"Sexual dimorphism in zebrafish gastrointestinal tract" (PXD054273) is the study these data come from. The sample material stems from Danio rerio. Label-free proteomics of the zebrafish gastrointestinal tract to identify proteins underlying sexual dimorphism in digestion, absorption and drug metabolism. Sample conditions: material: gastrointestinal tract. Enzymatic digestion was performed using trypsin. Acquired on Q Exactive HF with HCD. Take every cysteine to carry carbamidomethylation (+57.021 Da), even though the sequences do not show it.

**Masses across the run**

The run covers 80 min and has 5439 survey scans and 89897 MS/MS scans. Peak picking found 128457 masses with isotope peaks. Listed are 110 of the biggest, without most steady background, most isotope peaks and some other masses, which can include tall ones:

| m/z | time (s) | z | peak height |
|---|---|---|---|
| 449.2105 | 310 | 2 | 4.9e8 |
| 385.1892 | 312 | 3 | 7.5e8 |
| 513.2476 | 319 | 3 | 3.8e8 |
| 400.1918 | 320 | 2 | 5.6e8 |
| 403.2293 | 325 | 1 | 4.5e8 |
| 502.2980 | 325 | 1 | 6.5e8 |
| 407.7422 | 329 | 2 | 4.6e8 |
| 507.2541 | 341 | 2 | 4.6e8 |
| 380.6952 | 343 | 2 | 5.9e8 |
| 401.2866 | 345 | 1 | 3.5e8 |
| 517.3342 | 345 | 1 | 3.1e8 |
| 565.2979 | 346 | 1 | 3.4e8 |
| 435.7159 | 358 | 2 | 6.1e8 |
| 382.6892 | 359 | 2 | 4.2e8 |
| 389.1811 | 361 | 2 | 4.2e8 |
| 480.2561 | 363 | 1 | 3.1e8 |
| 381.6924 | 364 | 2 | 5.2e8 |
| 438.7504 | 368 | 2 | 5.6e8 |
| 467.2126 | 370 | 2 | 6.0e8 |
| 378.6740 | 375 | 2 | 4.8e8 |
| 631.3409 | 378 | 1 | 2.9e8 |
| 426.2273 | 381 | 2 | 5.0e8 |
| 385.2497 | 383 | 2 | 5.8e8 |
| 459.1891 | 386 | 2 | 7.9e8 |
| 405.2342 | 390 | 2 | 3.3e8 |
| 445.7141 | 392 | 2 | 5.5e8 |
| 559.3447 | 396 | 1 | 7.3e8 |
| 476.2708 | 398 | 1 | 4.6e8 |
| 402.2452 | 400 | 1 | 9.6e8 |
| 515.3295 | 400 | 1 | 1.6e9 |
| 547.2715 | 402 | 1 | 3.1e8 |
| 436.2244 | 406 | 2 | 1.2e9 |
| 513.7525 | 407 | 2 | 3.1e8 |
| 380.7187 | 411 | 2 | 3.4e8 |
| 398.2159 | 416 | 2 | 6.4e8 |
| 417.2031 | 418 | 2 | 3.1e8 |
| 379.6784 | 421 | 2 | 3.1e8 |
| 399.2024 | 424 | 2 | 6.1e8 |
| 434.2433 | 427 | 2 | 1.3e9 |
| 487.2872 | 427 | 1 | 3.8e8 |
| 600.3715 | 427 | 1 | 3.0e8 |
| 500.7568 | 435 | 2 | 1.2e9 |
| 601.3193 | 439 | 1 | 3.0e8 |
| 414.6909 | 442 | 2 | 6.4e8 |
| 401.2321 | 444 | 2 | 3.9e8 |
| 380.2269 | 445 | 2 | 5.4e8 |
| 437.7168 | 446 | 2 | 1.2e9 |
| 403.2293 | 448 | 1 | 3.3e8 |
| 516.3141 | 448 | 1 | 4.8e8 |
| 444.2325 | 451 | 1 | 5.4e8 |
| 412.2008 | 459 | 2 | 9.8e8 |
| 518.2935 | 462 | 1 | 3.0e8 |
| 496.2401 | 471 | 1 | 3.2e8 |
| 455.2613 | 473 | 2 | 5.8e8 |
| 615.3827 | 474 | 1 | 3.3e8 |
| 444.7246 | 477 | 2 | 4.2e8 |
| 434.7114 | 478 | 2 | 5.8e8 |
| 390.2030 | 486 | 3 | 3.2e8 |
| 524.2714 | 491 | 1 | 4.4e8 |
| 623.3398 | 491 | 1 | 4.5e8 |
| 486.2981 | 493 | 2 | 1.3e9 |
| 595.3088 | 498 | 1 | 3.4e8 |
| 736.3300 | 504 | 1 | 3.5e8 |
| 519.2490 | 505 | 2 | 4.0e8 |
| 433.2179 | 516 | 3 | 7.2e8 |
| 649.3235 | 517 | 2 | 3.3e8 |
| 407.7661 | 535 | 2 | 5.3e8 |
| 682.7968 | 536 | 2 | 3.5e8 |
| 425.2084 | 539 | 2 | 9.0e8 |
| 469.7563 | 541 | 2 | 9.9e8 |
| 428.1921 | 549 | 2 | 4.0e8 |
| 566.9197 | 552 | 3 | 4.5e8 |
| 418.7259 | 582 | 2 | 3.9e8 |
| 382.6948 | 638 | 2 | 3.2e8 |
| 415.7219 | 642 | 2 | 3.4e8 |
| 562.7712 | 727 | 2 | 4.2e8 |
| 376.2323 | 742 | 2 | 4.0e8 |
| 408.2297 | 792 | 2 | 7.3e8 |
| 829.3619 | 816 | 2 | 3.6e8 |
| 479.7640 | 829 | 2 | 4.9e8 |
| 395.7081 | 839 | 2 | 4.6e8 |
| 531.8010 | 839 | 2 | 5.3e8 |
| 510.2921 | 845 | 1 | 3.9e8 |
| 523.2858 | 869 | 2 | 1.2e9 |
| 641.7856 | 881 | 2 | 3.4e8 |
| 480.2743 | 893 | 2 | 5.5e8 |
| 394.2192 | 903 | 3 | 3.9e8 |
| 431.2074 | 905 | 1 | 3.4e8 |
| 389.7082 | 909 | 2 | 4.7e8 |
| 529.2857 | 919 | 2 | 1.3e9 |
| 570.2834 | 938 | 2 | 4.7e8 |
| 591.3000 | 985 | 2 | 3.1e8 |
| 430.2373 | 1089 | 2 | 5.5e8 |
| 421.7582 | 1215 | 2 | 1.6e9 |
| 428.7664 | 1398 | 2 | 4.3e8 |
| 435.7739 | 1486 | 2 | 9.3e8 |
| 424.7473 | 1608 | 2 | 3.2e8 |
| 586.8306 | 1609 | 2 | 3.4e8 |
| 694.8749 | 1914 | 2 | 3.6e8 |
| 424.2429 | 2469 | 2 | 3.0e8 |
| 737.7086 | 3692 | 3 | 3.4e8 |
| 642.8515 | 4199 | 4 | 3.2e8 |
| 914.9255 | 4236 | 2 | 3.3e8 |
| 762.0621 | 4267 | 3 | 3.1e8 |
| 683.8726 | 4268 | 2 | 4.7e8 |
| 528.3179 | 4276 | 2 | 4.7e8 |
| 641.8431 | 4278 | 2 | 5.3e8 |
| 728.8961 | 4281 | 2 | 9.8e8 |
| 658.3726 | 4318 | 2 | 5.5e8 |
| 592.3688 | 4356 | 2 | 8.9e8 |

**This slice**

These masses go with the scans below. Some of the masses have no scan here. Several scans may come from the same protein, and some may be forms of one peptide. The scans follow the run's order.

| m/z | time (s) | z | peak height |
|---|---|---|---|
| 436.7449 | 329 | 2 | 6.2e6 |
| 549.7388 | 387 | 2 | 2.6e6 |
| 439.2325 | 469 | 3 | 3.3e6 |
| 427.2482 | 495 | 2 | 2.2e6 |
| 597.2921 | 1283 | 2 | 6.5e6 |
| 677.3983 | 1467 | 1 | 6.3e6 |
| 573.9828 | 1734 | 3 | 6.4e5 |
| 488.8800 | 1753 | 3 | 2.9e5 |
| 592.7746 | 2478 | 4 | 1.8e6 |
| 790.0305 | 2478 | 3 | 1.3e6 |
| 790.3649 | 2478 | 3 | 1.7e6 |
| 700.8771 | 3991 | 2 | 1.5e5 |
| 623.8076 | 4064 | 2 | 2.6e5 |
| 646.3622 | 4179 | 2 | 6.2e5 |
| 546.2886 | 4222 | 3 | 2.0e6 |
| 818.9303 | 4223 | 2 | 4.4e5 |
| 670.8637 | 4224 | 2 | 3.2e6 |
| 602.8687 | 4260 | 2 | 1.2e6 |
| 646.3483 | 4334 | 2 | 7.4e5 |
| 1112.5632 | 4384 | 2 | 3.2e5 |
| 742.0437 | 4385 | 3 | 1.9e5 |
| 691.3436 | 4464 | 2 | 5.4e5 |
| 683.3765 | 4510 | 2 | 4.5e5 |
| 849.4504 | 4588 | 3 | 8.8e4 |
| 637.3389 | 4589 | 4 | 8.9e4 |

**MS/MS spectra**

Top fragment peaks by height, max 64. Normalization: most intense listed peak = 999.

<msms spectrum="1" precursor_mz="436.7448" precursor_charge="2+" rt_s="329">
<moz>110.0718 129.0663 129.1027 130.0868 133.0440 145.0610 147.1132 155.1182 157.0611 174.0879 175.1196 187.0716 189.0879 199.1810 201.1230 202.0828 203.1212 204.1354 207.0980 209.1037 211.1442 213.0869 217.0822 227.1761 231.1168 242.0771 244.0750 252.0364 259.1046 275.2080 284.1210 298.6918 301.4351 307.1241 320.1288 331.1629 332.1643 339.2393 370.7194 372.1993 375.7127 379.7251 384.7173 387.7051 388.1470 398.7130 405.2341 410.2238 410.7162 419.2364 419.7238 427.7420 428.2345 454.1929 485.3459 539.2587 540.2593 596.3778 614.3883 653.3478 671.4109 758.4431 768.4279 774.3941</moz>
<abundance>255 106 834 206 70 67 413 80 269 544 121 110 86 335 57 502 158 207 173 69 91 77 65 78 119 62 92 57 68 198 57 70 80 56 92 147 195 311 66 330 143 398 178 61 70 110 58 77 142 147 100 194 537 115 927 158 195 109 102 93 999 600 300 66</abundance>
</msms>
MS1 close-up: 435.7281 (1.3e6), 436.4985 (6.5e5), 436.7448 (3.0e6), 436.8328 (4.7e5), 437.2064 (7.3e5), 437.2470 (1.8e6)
Peptide call: NSGEPLKK
Probability: 0.99
Source protein: E3 ubiquitin-protein ligase rnf213-alpha (rnf213a, A0A0R4IBK5)
Peak annotations: 671.41: y(6), 485.35: y(4), 129.10: y(1)-H2O, 758.44: y(7), 174.09: a(2), 428.23: p-NH3 2+, 202.08: b(2), 147.11: y(1), 379.73: y(7) 2+, 339.24: internal-PLK, 130.09: y(1)-NH3, 275.21: y(2), 427.74: p-H2O 2+, 187.07: internal-GE, 596.38: y(5)-H2O, 614.39: y(5), 211.14: internal-PL, 298.69: y(5)-H2O 2+, 388.15: b(4), 259.10: b(3), 145.06: internal-SG, 370.72: y(7)-H2O 2+, 242.08: b(3)-NH3

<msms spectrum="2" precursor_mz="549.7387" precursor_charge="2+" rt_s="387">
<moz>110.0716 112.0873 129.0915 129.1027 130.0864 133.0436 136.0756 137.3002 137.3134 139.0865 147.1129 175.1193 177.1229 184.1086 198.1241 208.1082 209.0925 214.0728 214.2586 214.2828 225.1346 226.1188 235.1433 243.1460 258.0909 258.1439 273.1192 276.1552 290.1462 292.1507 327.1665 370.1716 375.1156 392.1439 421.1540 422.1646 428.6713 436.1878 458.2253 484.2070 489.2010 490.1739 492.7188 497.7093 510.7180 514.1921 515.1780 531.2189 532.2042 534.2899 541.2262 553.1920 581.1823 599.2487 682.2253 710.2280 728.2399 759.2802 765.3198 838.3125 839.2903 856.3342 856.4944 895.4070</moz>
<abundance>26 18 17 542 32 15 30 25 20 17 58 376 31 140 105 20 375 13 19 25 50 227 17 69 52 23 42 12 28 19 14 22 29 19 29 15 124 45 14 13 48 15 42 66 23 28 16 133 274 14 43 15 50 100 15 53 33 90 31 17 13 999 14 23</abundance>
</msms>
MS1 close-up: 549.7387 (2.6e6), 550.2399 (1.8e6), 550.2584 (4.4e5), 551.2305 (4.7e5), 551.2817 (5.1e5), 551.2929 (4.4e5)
Peptide call: NKPCYCEK
Probability: 0.99
Source protein: glutathione transferase (gstm.3, B8JIS5)
Peak annotations: 856.33: y(6), 129.10: y(1)-H2O, 226.12: b(2)-NH3, 428.67: y(6) 2+, 599.25: y(4), 759.28: y(5), 243.15: b(2), 147.11: y(1), 710.23: internal-PCYCE, 258.09: internal-PC, 581.18: internal-PCYC, 225.13: b(2)-H2O, 436.19: y(3), 541.23: p-NH3 2+, 492.72: y(7) 2+, 130.09: y(1)-NH3, 136.08: imm. Y, 421.15: internal-PCY, 258.14: y(2)-H2O, 133.04: imm. C(cam), 484.21: y(7)-NH3 2+, 276.16: y(2)

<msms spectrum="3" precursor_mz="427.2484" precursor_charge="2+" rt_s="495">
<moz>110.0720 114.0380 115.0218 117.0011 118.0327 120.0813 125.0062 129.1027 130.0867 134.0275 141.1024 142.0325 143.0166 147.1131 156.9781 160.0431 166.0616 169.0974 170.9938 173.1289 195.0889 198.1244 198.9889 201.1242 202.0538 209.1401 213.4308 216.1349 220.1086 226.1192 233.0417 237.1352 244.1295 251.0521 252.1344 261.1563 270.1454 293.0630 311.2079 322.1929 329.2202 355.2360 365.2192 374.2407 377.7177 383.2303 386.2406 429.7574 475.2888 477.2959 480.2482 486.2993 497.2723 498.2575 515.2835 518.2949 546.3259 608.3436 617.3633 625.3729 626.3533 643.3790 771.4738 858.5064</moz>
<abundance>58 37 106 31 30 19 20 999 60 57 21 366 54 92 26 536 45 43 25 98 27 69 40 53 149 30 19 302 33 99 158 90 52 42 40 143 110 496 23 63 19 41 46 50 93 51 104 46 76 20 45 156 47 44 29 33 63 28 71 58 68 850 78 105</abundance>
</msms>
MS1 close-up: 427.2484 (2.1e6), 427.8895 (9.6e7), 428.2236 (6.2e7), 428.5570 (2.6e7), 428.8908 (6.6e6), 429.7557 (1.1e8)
Peptide call: VHVSGLNK
Probability: 0.99
Source protein: Adipocyte plasma membrane-associated protein (apmap, Q803F5)
Peak annotations: 129.10: y(1)-H2O, 216.13: y(4) 2+, 261.16: y(2), 377.72: y(7) 2+, 147.11: y(1), 237.14: b(2), 617.36: y(6), 130.09: y(1)-NH3, 110.07: imm. H, 244.13: y(2)-NH3, 374.24: y(3), 518.29: y(5), 209.14: a(2)

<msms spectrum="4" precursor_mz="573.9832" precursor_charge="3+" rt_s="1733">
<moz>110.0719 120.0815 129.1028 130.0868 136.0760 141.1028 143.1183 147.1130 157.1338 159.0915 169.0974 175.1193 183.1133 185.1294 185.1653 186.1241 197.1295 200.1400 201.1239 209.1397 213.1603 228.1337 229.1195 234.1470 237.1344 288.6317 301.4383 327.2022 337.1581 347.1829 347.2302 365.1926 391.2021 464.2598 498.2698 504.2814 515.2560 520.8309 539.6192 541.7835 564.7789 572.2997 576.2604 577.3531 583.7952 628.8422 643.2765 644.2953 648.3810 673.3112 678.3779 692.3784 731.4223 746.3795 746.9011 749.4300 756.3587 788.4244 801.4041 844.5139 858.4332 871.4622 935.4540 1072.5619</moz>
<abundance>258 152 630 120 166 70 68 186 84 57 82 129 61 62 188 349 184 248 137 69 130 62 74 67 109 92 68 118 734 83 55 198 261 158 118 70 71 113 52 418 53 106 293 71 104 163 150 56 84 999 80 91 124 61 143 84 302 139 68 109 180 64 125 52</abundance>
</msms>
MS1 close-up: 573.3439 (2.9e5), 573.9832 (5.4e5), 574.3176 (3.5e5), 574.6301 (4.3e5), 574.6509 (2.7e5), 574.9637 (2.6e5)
Peptide call: NIHVLATIGKPPCGSR
Probability: 0.99
Source protein: Adipocyte plasma membrane-associated protein (apmap, Q803F5)
Peak annotations: 673.31: y(6), 337.16: y(6) 2+, 186.12: internal-GK, 576.26: y(5), 110.07: imm. H, 200.14: a(2), 365.19: b(3), 185.17: internal-VL-CO, 858.43: y(8), 628.84: y(12) 2+, 464.26: b(4), 746.90: y(14) 2+, 213.16: internal-VL, 175.12: y(1), 731.42: b(7)-H2O, 498.27: y(14) 3+, 844.51: b(8)-H2O, 237.13: internal-HV, 572.30: y(11) 2+, 288.63: y(5) 2+, 692.38: b(13)-H2O 2+, 648.38: b(6), 749.43: b(7), 157.13: internal-LA-CO, 347.18: b(3)-H2O, 678.38: y(13) 2+, 577.35: b(5), 209.14: internal-HV-CO, 801.40: y(7), 185.13: internal-LA, 228.13: b(2), 1072.56: y(10)

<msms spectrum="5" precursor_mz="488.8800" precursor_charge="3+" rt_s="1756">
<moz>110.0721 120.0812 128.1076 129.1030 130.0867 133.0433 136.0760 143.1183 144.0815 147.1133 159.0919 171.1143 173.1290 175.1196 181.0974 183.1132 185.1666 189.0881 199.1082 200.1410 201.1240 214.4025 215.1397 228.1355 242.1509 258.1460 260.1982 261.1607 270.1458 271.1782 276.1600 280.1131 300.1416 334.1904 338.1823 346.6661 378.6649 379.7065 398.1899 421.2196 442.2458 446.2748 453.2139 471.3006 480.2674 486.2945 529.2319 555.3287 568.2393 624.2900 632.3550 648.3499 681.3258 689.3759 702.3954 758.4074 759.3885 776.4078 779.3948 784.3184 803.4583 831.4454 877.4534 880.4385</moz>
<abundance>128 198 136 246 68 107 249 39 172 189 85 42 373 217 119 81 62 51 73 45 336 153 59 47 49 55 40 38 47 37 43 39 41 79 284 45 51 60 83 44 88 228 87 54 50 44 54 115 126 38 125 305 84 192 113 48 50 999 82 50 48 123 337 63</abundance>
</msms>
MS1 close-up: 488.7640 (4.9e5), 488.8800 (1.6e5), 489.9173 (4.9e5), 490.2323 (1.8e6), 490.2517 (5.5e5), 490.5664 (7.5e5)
Peptide call: M[Oxidation]LHPECLDDYR
Probability: 0.99
Source protein: glutathione transferase (gstm.3, B8JIS5)
Peak annotations: 338.18: y(2), 136.08: imm. Y, 175.12: y(1), 110.07: imm. H, 568.24: y(4), 133.04: imm. C(cam), 453.21: y(3), 681.33: y(5), 398.19: b(3), 334.19: b(3)-CH4SO, 784.32: b(6), 624.29: b(5)

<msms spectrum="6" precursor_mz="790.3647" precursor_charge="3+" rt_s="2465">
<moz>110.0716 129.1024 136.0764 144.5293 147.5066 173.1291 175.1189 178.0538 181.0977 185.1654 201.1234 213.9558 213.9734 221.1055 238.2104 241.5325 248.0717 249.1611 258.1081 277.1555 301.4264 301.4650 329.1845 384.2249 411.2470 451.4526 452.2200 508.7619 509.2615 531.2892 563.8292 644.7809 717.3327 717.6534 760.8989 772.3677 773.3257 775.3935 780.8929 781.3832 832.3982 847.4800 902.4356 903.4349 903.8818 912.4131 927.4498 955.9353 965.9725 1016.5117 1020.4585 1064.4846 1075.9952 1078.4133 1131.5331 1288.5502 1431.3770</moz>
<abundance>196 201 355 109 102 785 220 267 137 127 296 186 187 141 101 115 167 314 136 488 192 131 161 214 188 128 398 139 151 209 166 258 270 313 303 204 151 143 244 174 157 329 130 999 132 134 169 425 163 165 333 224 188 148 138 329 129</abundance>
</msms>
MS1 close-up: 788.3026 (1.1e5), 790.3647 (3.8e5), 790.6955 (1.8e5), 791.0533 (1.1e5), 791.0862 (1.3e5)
Peptide call: SLQESCNGEVSLHCLQDHVR as its M+1 isotope
Probability: 0.99
Source protein: Transmembrane protein 214 (tmem214, F1QEL0)
Peak annotations: 173.13: a(2), 955.94: y(16) 2+, 1020.46: y(17) 2+, 201.12: b(2), 175.12: y(1), 110.07: imm. H, 411.25: y(3), 927.45: y(7), 329.18: b(3), 832.40: y(14) 2+, 775.39: y(13) 2+, 912.41: y(15) 2+

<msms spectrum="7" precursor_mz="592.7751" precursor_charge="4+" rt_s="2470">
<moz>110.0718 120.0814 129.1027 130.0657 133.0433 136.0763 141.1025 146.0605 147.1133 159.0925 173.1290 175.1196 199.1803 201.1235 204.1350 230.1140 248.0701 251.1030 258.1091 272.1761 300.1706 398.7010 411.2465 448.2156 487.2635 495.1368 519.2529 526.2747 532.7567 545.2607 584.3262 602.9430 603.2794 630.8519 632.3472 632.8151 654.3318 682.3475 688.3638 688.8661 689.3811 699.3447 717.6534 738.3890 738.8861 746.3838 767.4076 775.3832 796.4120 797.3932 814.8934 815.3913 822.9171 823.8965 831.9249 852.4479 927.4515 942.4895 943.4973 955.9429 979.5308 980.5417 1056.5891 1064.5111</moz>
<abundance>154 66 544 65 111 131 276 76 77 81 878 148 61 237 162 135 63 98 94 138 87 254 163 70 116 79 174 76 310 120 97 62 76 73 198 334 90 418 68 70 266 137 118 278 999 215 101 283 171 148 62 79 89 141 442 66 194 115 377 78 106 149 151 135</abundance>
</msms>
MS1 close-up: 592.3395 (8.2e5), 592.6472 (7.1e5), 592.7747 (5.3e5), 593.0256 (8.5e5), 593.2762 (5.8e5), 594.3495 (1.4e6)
Peptide call: SLQESCNGEVSLHCLQDHVR
Probability: 0.99
Source protein: Transmembrane protein 214 (tmem214, F1QEL0)
Peak annotations: 173.13: a(2), 682.35: y(11) 2+, 632.82: y(10) 2+, 532.76: y(8) 2+, 775.38: y(13) 2+, 201.12: b(2), 927.45: y(7), 411.25: y(3), 110.07: imm. H, 175.12: y(1), 823.90: y(14)-NH3 2+, 1064.51: y(8), 545.26: b(5), 133.04: imm. C(cam), 767.41: y(6), 654.33: y(5), 955.94: y(16) 2+, 526.27: y(4)

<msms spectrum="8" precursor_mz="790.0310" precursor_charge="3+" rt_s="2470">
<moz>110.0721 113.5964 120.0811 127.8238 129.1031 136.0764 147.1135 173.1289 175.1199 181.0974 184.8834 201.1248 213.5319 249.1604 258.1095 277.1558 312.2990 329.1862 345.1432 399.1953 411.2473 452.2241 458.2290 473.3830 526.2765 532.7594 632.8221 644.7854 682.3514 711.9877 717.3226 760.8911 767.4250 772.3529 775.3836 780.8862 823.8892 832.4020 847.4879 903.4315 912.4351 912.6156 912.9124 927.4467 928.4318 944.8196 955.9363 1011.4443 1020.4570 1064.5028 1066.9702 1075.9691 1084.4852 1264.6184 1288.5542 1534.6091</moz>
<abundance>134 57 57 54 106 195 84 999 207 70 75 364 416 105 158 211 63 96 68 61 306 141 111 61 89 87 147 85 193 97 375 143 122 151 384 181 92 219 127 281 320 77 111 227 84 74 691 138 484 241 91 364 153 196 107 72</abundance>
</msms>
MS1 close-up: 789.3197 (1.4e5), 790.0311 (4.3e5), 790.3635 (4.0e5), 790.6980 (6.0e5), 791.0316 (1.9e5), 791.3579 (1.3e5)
Same neutral mass as scan 7, in a different charge state and at about the same time. Shared peaks include scan 7's y(6), y(7), y(8), y(8) 2+, y(10) 2+, y(11) 2+, y(13) 2+ and y(16) 2+.
Peptide call: SLQESCNGEVSLHCLQDHVR
Probability: 0.99
Source protein: Transmembrane protein 214 (tmem214, F1QEL0)
Peak annotations: 173.13: a(2), 955.94: y(16) 2+, 1020.46: y(17) 2+, 775.38: y(13) 2+, 1075.97: y(18)-NH3 2+, 201.12: b(2), 912.44: y(15) 2+, 411.25: y(3), 1064.50: y(8), 927.45: y(7), 832.40: y(14) 2+, 175.12: y(1), 1264.62: y(10), 682.35: y(11) 2+, 258.11: internal-QE, 1084.49: y(18) 2+, 632.82: y(10) 2+, 1011.44: y(17)-H2O 2+, 110.07: imm. H, 767.43: y(6), 458.23: b(4), 912.91: b(16)-H2O 2+, 329.19: b(3), 823.89: y(14)-NH3 2+, 526.28: y(4), 532.76: y(8) 2+, 345.14: internal-QES

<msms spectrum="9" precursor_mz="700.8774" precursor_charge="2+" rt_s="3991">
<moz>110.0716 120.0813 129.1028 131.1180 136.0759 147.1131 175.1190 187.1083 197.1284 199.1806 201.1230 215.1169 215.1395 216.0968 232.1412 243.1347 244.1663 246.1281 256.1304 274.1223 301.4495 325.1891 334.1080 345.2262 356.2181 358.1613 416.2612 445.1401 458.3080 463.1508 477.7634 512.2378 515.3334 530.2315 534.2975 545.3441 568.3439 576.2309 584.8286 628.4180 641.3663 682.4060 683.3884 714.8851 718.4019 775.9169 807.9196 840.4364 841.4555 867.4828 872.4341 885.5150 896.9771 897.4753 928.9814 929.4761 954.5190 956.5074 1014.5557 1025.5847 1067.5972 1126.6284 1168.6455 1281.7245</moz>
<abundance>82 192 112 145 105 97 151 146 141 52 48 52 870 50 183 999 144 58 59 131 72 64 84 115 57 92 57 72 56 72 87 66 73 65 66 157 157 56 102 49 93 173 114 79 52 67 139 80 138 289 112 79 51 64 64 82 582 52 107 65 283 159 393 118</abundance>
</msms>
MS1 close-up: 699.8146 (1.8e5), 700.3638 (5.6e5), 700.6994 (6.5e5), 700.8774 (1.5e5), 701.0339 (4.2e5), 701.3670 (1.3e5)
Peptide call: LCTALCLPNLPK as its M+1 isotope
Probability: 0.90
Source protein: a variant or close relative of E3 ubiquitin-protein ligase rnf213-alpha (rnf213a, A0A0R4IBK5)
Peak annotations: 1126.63: y(10), 568.34: y(5), 244.17: y(2), 841.46: y(7), 274.12: b(2), 129.10: y(1)-H2O, 147.11: y(1), 1025.58: y(9), 246.13: a(2)

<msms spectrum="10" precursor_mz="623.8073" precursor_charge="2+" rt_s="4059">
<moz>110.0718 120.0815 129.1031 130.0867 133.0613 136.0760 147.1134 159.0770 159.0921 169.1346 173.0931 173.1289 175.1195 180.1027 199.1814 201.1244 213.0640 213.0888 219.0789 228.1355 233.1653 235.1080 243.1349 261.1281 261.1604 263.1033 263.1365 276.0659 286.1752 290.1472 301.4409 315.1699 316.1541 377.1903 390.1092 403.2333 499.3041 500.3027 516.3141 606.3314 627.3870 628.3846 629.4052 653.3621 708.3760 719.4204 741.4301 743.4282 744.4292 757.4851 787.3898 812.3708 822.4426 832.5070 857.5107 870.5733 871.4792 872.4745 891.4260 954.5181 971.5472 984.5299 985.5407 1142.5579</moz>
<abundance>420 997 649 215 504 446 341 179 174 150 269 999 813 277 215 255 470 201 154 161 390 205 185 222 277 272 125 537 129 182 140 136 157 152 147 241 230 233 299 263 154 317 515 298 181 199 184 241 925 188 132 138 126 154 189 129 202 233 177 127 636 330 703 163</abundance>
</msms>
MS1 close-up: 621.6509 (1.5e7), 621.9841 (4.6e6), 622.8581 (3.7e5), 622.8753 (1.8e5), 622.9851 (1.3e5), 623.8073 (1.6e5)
Peptide call: DCNLDLLLDR
Probability: 0.99
Source protein: E3 ubiquitin-protein ligase rnf213-alpha (rnf213a, A0A0R4IBK5)
Peak annotations: 744.43: y(6), 175.12: y(1), 971.55: y(8), 276.07: b(2), 629.41: y(5), 516.31: y(4), 403.23: y(3), 857.51: y(7), 290.15: y(2), 390.11: b(3), 954.52: y(8)-NH3

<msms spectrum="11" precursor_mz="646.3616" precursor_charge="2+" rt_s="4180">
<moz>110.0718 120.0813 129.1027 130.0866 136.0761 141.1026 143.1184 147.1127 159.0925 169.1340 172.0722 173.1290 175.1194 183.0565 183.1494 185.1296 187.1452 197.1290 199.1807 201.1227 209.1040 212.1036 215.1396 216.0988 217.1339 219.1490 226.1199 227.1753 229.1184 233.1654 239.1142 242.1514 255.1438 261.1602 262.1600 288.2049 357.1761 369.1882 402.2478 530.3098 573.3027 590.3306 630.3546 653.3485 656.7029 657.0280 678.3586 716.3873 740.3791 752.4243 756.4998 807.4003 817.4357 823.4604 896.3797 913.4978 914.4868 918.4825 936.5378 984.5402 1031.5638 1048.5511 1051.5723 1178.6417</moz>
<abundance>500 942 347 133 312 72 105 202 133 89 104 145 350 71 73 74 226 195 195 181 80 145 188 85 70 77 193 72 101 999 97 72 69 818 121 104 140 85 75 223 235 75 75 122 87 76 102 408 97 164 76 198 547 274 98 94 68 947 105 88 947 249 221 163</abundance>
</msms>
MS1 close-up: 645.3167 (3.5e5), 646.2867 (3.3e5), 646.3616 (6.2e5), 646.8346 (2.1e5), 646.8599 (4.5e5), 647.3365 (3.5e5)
Peptide call: IFLTTWNQIR
Probability: 0.99
Source protein: E3 ubiquitin-protein ligase rnf213-alpha (rnf213a, A0A0R4IBK5)
Peak annotations: 233.17: a(2), 918.48: y(7), 1031.56: y(8), 120.08: imm. F, 261.16: b(2), 817.44: y(6), 716.39: y(5), 175.12: y(1), 187.15: internal-LT-CO, 530.31: y(4), 197.13: internal-LT-H2O, 215.14: internal-LT, 1178.64: y(9), 159.09: imm. W, 288.20: y(2), 242.15: internal-QI

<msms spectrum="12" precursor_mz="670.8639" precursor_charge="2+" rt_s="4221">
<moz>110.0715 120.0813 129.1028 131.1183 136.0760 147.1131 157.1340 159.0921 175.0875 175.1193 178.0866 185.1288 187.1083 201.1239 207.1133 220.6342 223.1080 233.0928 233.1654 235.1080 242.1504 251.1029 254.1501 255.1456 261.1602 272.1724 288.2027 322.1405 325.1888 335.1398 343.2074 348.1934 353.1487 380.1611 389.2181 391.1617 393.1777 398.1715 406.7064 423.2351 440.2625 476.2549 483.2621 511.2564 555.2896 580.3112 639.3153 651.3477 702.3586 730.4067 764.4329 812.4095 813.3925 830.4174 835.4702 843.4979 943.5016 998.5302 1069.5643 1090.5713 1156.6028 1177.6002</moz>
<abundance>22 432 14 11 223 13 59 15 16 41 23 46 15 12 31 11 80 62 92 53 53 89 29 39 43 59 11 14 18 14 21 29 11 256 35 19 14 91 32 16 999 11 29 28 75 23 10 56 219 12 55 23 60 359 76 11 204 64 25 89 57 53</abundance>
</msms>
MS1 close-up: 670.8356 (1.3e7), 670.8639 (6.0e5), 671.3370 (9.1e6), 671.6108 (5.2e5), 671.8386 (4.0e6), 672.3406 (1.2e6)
Peptide call: ALSAYAIAYLER
Probability: 0.99
Source protein: Transmembrane protein 214 (tmem214, F1QEL0)
Peak annotations: 136.08: imm. Y, 835.47: y(7), 998.53: y(8), 157.13: a(2), 1156.60: y(10), 651.35: y(5), 764.43: y(6), 185.13: b(2), 175.12: y(1), 254.15: b(3)-H2O, 1069.56: y(9), 580.31: y(4), 325.19: b(4)-H2O

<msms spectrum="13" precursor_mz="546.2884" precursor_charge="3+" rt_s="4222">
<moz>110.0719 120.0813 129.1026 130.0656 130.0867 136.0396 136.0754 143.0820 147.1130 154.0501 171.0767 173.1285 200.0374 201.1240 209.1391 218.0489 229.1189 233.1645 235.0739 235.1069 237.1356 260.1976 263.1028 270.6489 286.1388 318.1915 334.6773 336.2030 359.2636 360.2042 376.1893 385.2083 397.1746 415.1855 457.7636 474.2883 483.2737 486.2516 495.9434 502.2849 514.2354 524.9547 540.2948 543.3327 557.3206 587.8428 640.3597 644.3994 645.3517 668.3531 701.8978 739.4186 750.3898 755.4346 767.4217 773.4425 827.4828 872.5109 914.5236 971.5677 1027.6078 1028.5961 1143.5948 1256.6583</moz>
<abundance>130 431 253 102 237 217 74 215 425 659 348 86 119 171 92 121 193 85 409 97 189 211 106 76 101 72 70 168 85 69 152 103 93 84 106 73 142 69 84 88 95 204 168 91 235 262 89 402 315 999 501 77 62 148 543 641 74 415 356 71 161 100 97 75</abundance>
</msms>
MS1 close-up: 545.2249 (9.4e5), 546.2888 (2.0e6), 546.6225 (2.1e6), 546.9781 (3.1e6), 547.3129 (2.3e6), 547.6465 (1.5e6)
Peptide call: SM[Oxidation]LDFLSQRPWLK
Probability: 0.99
Source protein: Adipocyte plasma membrane-associated protein (apmap, Q803F5)
Peak annotations: 701.90: y(11) 2+, 120.08: imm. F, 147.11: y(1), 235.07: b(2), 914.52: y(7), 171.08: b(2)-CH4SO, 645.35: y(10) 2+, 587.84: y(9) 2+, 129.10: y(1)-H2O, 130.09: y(1)-NH3, 260.20: y(2), 524.95: p-CH4SO 3+, 1027.61: y(8), 376.19: internal-LDF, 457.76: y(7) 2+, 543.33: y(4), 827.48: y(6)

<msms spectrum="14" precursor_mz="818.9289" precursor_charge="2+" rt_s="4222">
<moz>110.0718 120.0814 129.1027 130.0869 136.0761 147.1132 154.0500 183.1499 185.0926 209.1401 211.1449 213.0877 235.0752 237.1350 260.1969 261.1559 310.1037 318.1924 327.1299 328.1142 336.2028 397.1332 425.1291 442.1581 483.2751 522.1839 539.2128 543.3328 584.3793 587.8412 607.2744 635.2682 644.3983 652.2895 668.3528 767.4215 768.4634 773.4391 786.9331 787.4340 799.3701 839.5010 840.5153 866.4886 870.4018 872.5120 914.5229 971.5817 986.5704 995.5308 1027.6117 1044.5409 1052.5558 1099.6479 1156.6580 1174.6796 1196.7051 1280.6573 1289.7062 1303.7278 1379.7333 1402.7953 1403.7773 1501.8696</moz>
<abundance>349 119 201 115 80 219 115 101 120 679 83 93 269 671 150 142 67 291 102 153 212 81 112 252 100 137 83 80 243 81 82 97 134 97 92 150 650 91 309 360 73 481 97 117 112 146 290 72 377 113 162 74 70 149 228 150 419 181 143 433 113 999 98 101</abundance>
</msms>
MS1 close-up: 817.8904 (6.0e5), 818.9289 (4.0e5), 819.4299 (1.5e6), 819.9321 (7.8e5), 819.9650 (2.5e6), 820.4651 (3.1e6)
Same neutral mass as scan 13, at another charge and at about the same time. Recurring here: scan 13's b(2), y(1), y(2), y(4), y(7), y(8) and y(9) 2+.
Peptide call: SM[Oxidation]LDFLSQRPWLK
Probability: 0.99
Source protein: Adipocyte plasma membrane-associated protein (apmap, Q803F5)
Peak annotations: 1402.80: y(11), 787.43: p-CH4SO 2+ isotope, 786.93: p-CH4SO 2+, 914.52: y(7), 235.08: b(2), 1156.66: y(9)-H2O, 147.11: y(1), 129.10: y(1)-H2O, 1027.61: y(8), 260.20: y(2), 1174.68: y(9), 1289.71: y(10), 120.08: imm. F, 130.09: y(1)-NH3, 587.84: y(9) 2+, 543.33: y(4)

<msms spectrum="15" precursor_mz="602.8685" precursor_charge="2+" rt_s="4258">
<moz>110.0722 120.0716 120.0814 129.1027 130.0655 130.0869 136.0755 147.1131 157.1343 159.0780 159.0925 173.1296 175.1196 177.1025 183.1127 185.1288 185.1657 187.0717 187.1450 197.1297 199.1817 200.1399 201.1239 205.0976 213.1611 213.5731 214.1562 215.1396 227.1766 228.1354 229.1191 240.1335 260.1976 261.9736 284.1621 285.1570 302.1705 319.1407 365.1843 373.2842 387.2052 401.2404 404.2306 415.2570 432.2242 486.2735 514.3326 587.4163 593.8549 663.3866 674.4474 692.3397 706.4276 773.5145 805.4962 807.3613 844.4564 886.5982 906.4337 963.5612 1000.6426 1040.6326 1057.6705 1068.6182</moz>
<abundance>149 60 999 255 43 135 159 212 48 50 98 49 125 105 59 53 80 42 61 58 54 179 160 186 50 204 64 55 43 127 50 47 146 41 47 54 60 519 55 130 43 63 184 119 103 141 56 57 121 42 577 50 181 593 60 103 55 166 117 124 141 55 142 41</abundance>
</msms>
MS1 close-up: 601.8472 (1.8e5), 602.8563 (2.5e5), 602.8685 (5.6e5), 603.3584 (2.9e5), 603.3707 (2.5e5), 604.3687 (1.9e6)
Peptide call: FGNLVSTIILK
Probability: 0.99
Source protein: E3 ubiquitin-protein ligase rnf213-alpha (rnf213a, A0A0R4IBK5)
Peak annotations: 120.08: imm. F, 773.51: y(7), 674.45: y(6), 319.14: b(3), 129.10: y(1)-H2O, 147.11: y(1), 205.10: b(2), 404.23: a(4), 200.14: internal-NL-CO, 886.60: y(8), 260.20: y(2), 1057.67: y(10), 1000.64: y(9), 130.09: y(1)-NH3, 373.28: y(3), 228.14: internal-NL, 415.26: internal-STII, 177.10: a(2), 432.22: b(4), 185.17: internal-LV-CO, 401.24: internal-LVST, 187.15: internal-TI-CO, 302.17: internal-STI, 197.13: internal-TI-H2O, 587.42: y(5), 215.14: internal-TI, 285.16: internal-GNL, 199.18: internal-II-CO, 213.16: internal-LV, 284.16: internal-STI-H2O, 227.18: internal-II

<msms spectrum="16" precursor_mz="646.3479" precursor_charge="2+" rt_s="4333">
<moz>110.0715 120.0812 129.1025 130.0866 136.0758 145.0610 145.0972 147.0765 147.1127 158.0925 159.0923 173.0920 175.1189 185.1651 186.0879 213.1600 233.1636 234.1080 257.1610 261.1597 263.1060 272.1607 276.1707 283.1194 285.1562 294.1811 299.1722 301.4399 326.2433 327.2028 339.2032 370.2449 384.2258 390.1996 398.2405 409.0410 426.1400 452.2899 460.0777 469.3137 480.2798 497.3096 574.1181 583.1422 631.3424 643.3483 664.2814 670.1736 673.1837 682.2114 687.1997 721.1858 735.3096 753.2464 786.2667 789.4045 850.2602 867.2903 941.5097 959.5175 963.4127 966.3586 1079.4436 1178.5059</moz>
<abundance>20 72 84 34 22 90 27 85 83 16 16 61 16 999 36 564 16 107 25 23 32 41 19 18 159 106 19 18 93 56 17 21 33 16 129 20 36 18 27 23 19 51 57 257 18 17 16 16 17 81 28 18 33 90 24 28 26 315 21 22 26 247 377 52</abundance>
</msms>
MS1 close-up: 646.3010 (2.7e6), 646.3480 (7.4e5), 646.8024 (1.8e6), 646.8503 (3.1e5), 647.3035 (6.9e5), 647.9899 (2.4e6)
Peptide call: TAVFLEQLGVSGA
Probability: 0.90
Source protein: Transmembrane protein 214 (tmem214, F1QEL0)
Peak annotations: 234.11: y(3), 147.08: y(2), 120.08: imm. F, 173.09: b(2), 272.16: b(3), 789.40: b(7), 145.10: a(2), 959.52: b(9), 941.51: b(9)-H2O, 631.34: y(7), 643.35: b(6)-H2O, 390.20: y(5)

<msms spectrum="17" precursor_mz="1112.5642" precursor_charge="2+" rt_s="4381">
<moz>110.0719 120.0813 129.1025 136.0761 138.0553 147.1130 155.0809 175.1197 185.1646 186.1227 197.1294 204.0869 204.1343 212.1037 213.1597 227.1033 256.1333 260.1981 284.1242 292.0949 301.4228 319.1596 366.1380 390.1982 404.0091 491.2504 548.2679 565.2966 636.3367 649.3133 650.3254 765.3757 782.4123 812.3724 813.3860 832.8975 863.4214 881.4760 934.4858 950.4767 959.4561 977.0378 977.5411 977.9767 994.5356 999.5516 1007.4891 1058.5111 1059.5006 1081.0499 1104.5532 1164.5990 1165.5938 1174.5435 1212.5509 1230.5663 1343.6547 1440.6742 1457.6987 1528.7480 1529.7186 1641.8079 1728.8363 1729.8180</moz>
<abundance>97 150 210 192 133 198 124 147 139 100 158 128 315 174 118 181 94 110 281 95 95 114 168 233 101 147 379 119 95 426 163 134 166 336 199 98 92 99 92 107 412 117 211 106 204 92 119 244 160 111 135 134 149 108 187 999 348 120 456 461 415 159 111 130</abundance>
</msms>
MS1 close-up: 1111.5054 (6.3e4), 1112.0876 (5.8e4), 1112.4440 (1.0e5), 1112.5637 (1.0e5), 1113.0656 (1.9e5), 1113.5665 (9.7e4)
Peptide call: LVGPESLANIGDVFYTGTADGK
Probability: 0.99
Source protein: Adipocyte plasma membrane-associated protein (apmap, Q803F5)
Peak annotations: 1230.57: y(12), 1528.75: y(15), 1457.70: y(14), 649.31: y(7), 959.46: y(9), 548.27: y(6), 1343.65: y(13), 812.37: y(8), 204.13: y(2), 284.12: internal-GPE, 1058.51: y(10), 390.20: y(4), 977.54: b(10)-NH3, 129.10: y(1)-H2O, 147.11: y(1), 136.08: imm. Y, 1212.55: y(12)-H2O, 227.10: internal-PE, 1641.81: y(16), 120.08: imm. F, 491.25: y(5), 185.16: a(2), 155.08: internal-GP, 1440.67: y(14)-NH3, 565.30: b(6)-H2O, 213.16: b(2), 319.16: y(3), 1728.84: y(17), 977.98: y(19) 2+, 186.12: y(2)-H2O, 881.48: b(9)

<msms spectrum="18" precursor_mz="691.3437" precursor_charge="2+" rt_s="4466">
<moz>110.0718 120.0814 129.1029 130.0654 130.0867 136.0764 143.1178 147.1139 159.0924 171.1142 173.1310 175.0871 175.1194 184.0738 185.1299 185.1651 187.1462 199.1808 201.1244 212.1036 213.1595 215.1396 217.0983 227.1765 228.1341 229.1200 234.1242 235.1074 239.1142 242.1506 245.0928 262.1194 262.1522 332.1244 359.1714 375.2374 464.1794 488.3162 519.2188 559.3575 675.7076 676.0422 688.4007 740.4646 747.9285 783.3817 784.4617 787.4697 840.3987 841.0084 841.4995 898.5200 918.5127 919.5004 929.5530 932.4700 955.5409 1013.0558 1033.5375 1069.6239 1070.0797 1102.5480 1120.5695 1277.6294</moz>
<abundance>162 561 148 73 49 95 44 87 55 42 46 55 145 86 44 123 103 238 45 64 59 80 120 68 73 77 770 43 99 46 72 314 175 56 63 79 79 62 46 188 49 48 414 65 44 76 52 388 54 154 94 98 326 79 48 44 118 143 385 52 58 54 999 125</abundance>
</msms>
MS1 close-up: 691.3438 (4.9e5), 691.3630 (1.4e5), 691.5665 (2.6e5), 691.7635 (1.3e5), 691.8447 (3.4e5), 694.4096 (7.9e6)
Peptide call: NFSDMVEALISR
Probability: 0.99
Source protein: a variant or close relative of E3 ubiquitin-protein ligase rnf213-alpha (rnf213a, A0A0R4IBK5)
Peak annotations: 1120.57: y(10), 234.12: a(2), 120.08: imm. F, 688.40: y(6), 787.47: y(7), 1033.54: y(9), 918.51: y(8), 262.12: b(2), 199.18: internal-LI-CO, 559.36: y(5), 262.15: y(2), 175.12: y(1), 217.10: internal-FS-H2O, 464.18: b(4), 375.24: y(3), 229.12: internal-VE, 245.09: b(2)-NH3, 227.18: internal-LI, 488.32: y(4), 332.12: b(3)-NH3, 201.12: internal-IS, 185.13: internal-AL, 235.11: internal-FS

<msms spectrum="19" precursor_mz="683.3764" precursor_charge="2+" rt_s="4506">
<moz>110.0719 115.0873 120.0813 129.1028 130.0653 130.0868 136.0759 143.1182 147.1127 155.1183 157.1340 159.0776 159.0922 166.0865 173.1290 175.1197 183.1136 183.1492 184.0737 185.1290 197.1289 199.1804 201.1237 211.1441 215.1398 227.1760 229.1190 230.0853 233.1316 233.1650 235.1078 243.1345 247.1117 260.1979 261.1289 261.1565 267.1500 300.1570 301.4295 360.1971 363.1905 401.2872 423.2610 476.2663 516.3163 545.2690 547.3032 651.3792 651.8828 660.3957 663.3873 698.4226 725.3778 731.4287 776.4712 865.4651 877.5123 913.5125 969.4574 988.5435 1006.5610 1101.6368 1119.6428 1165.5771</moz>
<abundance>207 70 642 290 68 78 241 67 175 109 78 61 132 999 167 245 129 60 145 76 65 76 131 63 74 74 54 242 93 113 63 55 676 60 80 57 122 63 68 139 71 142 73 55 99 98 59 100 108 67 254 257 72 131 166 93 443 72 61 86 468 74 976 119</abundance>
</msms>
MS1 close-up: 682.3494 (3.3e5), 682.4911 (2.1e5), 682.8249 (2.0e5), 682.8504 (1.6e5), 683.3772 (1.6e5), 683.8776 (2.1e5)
Peptide call: VM[Oxidation]LETIFDLLR
Probability: 0.99
Source protein: a variant or close relative of E3 ubiquitin-protein ligase rnf213-alpha (rnf213a, A0A0R4IBK5)
Peak annotations: 1119.64: y(9), 247.11: b(2), 120.08: imm. F, 1006.56: y(8), 877.51: y(7), 663.39: y(5), 175.12: y(1), 776.47: y(6), 401.29: y(3), 360.20: b(3), 201.12: internal-DL-CO, 183.11: b(2)-CH4SO, 651.88: p-CH4SO 2+ isotope, 651.38: p-CH4SO 2+, 516.32: y(4), 233.13: internal-M[Oxidation]L-CO, 988.54: y(8)-H2O, 261.13: internal-M[Oxidation]L, 199.18: internal-LL-CO, 1101.64: y(9)-H2O, 227.18: internal-LL, 215.14: internal-TI, 197.13: internal-TI-H2O, 243.13: internal-LE, 229.12: internal-DL

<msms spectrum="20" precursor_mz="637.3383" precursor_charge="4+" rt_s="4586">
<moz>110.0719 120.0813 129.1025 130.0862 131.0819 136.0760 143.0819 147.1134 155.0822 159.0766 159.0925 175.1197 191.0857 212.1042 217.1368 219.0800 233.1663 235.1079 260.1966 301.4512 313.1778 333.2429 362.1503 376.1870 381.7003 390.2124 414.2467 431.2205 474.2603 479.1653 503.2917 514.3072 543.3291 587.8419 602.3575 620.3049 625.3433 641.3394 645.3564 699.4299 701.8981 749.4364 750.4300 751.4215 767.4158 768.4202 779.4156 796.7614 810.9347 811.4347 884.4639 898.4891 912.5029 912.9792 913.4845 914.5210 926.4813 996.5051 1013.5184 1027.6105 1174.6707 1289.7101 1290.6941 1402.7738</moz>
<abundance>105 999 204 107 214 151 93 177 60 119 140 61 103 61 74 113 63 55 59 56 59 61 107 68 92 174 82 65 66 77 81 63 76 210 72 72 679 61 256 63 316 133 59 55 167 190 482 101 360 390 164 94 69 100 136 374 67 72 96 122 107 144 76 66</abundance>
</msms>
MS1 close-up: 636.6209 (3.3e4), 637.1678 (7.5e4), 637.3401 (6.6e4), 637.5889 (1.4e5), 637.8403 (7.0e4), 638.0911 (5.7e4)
Relative to scan 13, the neutral mass is about 909.48 Da heavier. Shared peaks include scan 13's y(1), y(2), y(4), y(7), y(8), y(9) 2+, y(10) 2+ and y(11) 2+.
Peptide call: SAVRPNPGFSMLDFLSQRPWLK
Probability: 0.99
Source protein: Adipocyte plasma membrane-associated protein (apmap, Q803F5)
Peak annotations: 120.08: imm. F, 625.34: b(6), 779.42: b(8), 811.43: y(13) 2+ isotope, 914.52: y(7), 810.93: y(13) 2+, 701.90: y(11) 2+, 645.36: y(10) 2+, 131.08: a(2), 587.84: y(9) 2+, 129.10: y(1)-H2O, 147.11: y(1), 390.21: b(8) 2+, 767.42: y(12) 2+, 884.46: y(14) 2+, 1289.71: y(10), 159.09: imm. W, 913.48: y(15) 2+ isotope, 1027.61: y(8), 159.08: b(2), 219.08: internal-SM, 130.09: y(1)-NH3, 1174.67: y(9), 191.09: internal-SM-CO, 796.76: y(20) 3+, 912.98: y(15) 2+, 1013.52: b(10), 898.49: a(9), 381.70: b(8)-NH3 2+, 414.25: b(4), 543.33: y(4), 376.19: internal-LDF, 926.48: b(9), 1402.77: y(11), 514.31: y(8) 2+, 699.43: y(5), 212.10: internal-PN, 641.34: y(16) 3+, 155.08: internal-PG, 260.20: y(2), 313.18: b(6) 2+, 751.42: a(8), 235.11: internal-FS

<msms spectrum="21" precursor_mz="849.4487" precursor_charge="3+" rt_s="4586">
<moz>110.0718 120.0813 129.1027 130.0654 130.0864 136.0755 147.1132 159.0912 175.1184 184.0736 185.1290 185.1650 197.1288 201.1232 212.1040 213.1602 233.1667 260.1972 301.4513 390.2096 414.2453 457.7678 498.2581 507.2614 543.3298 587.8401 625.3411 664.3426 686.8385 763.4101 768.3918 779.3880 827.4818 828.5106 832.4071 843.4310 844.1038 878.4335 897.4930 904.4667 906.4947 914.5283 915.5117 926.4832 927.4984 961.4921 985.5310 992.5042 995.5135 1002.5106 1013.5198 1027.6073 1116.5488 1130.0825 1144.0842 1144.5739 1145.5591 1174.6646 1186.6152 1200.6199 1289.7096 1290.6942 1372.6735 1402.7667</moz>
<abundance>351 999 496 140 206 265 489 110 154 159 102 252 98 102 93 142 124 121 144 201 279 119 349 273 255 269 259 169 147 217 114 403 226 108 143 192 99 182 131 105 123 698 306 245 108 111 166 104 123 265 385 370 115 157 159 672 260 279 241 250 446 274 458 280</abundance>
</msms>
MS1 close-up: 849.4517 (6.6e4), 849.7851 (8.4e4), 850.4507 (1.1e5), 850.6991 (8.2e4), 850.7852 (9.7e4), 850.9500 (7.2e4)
Same neutral mass as scan 20, at another charge and at about the same time. The peaks in common include scan 20's y(2), y(4), y(7), y(8), y(9), y(9) 2+, y(10) and y(11).
Peptide call: SAVRPNPGFSMLDFLSQRPWLK
Probability: 0.99
Source protein: Adipocyte plasma membrane-associated protein (apmap, Q803F5)
Peak annotations: 120.08: imm. F, 914.53: y(7), 1144.57: b(11), 129.10: y(1)-H2O, 147.11: y(1), 1372.67: b(13), 1289.71: y(10), 1013.52: b(10), 1027.61: y(8), 498.26: b(10)-H2O 2+, 1402.77: y(11), 414.25: b(4), 1174.66: y(9), 507.26: b(10) 2+, 587.84: y(9) 2+, 1002.51: b(18) 2+, 625.34: b(6), 543.33: y(4), 1200.62: b(21) 2+, 926.48: b(9), 827.48: y(6), 130.09: y(1)-NH3, 390.21: b(8) 2+, 1144.08: b(20) 2+, 686.84: b(13) 2+, 897.49: y(7)-NH3, 995.51: b(10)-H2O, 260.20: y(2), 457.77: y(7) 2+, 961.49: y(16) 2+, 159.09: imm. W, 904.47: y(15)-NH3 2+, 201.12: internal-LS, 212.10: internal-PN

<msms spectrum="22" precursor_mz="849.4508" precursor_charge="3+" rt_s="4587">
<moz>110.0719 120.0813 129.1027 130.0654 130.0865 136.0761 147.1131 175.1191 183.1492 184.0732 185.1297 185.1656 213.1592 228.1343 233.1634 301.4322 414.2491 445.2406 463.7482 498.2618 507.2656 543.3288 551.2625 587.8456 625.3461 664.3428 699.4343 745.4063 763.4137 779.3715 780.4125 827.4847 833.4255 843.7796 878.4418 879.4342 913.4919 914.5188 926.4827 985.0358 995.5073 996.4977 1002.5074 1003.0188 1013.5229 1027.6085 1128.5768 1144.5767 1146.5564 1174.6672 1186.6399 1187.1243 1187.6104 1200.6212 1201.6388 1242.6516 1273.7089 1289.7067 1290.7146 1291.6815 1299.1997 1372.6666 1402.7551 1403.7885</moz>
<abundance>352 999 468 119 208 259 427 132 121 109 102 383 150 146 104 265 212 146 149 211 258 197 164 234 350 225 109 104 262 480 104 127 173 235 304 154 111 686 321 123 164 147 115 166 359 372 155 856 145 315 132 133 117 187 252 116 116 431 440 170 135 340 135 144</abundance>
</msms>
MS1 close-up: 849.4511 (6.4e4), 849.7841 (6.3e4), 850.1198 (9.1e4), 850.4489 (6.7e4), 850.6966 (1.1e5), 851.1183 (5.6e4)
Same precursor as scan 21 and at about the same time. Shared peaks include scan 21's y(1), y(4), y(6), y(7), y(8), y(9), y(9) 2+ and y(10).
Peptide call: SAVRPNPGFSMLDFLSQRPWLK
Probability: 0.99
Source protein: Adipocyte plasma membrane-associated protein (apmap, Q803F5)
Peak annotations: 120.08: imm. F, 1144.58: b(11), 914.52: y(7), 129.10: y(1)-H2O, 1290.71: y(10) isotope, 1289.71: y(10), 147.11: y(1), 1027.61: y(8), 1013.52: b(10), 625.35: b(6), 1372.67: b(13), 926.48: b(9), 1174.67: y(9), 507.27: b(10) 2+, 843.78: p-NH3 3+, 587.85: y(9) 2+, 414.25: b(4), 498.26: b(10)-H2O 2+, 130.09: y(1)-NH3, 543.33: y(4), 1200.62: b(21) 2+, 995.51: b(10)-H2O, 463.75: b(9) 2+, 996.50: b(10)-NH3, 827.48: y(6), 1002.51: b(18) 2+, 699.43: y(5)

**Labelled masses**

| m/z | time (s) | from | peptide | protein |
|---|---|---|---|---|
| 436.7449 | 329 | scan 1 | NSGEPLKK | rnf213a |
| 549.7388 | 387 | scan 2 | NKPCYCEK | gstm.3 |
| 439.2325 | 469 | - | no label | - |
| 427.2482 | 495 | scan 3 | VHVSGLNK | apmap |
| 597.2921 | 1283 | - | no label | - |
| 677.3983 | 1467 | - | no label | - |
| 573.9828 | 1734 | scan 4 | NIHVLATIGKPPCGSR | apmap |
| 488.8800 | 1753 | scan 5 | M[Oxidation]LHPECLDDYR | gstm.3 |
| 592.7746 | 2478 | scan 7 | SLQESCNGEVSLHCLQDHVR | tmem214 |
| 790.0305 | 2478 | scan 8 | SLQESCNGEVSLHCLQDHVR | tmem214 |
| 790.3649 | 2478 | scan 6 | SLQESCNGEVSLHCLQDHVR as its M+1 isotope | tmem214 |
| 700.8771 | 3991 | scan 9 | LCTALCLPNLPK as its M+1 isotope | a variant or close relative of rnf213a |
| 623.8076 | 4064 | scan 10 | DCNLDLLLDR | rnf213a |
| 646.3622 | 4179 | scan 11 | IFLTTWNQIR | rnf213a |
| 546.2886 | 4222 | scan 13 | SM[Oxidation]LDFLSQRPWLK | apmap |
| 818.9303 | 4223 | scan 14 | SM[Oxidation]LDFLSQRPWLK | apmap |
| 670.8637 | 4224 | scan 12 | ALSAYAIAYLER | tmem214 |
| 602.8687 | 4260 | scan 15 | FGNLVSTIILK | rnf213a |
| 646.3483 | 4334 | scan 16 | TAVFLEQLGVSGA | tmem214 |
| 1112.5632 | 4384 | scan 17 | LVGPESLANIGDVFYTGTADGK | apmap |
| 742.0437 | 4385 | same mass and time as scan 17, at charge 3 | LVGPESLANIGDVFYTGTADGK | apmap |
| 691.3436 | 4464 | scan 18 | NFSDMVEALISR | a variant or close relative of rnf213a |
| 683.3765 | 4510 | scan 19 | VM[Oxidation]LETIFDLLR | a variant or close relative of rnf213a |
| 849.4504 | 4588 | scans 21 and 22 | SAVRPNPGFSMLDFLSQRPWLK | apmap |
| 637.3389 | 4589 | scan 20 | SAVRPNPGFSMLDFLSQRPWLK | apmap |

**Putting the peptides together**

- Scans 1, 9, 10, 11, 15, 18 and 19: 7 peptides of E3 ubiquitin-protein ligase rnf213-alpha (rnf213a, A0A0R4IBK5) or of its close relatives.
- Scans 2 and 5: 2 peptides of glutathione transferase (gstm.3, B8JIS5). These scans cover residues 122-129 and 168-178 of its 219 residues.
- Scans 3, 4, 13, 14, 17, 20, 21 and 22: 5 peptides of Adipocyte plasma membrane-associated protein (apmap, Q803F5). These scans cover residues 98-119, 127-142, 283-290 and 320-341 of its 415 residues.
- Scans 6, 7, 8, 12 and 16: 3 peptides of Transmembrane protein 214 (tmem214, F1QEL0). These scans cover residues 276-287, 497-509 and 627-646 of its 672 residues.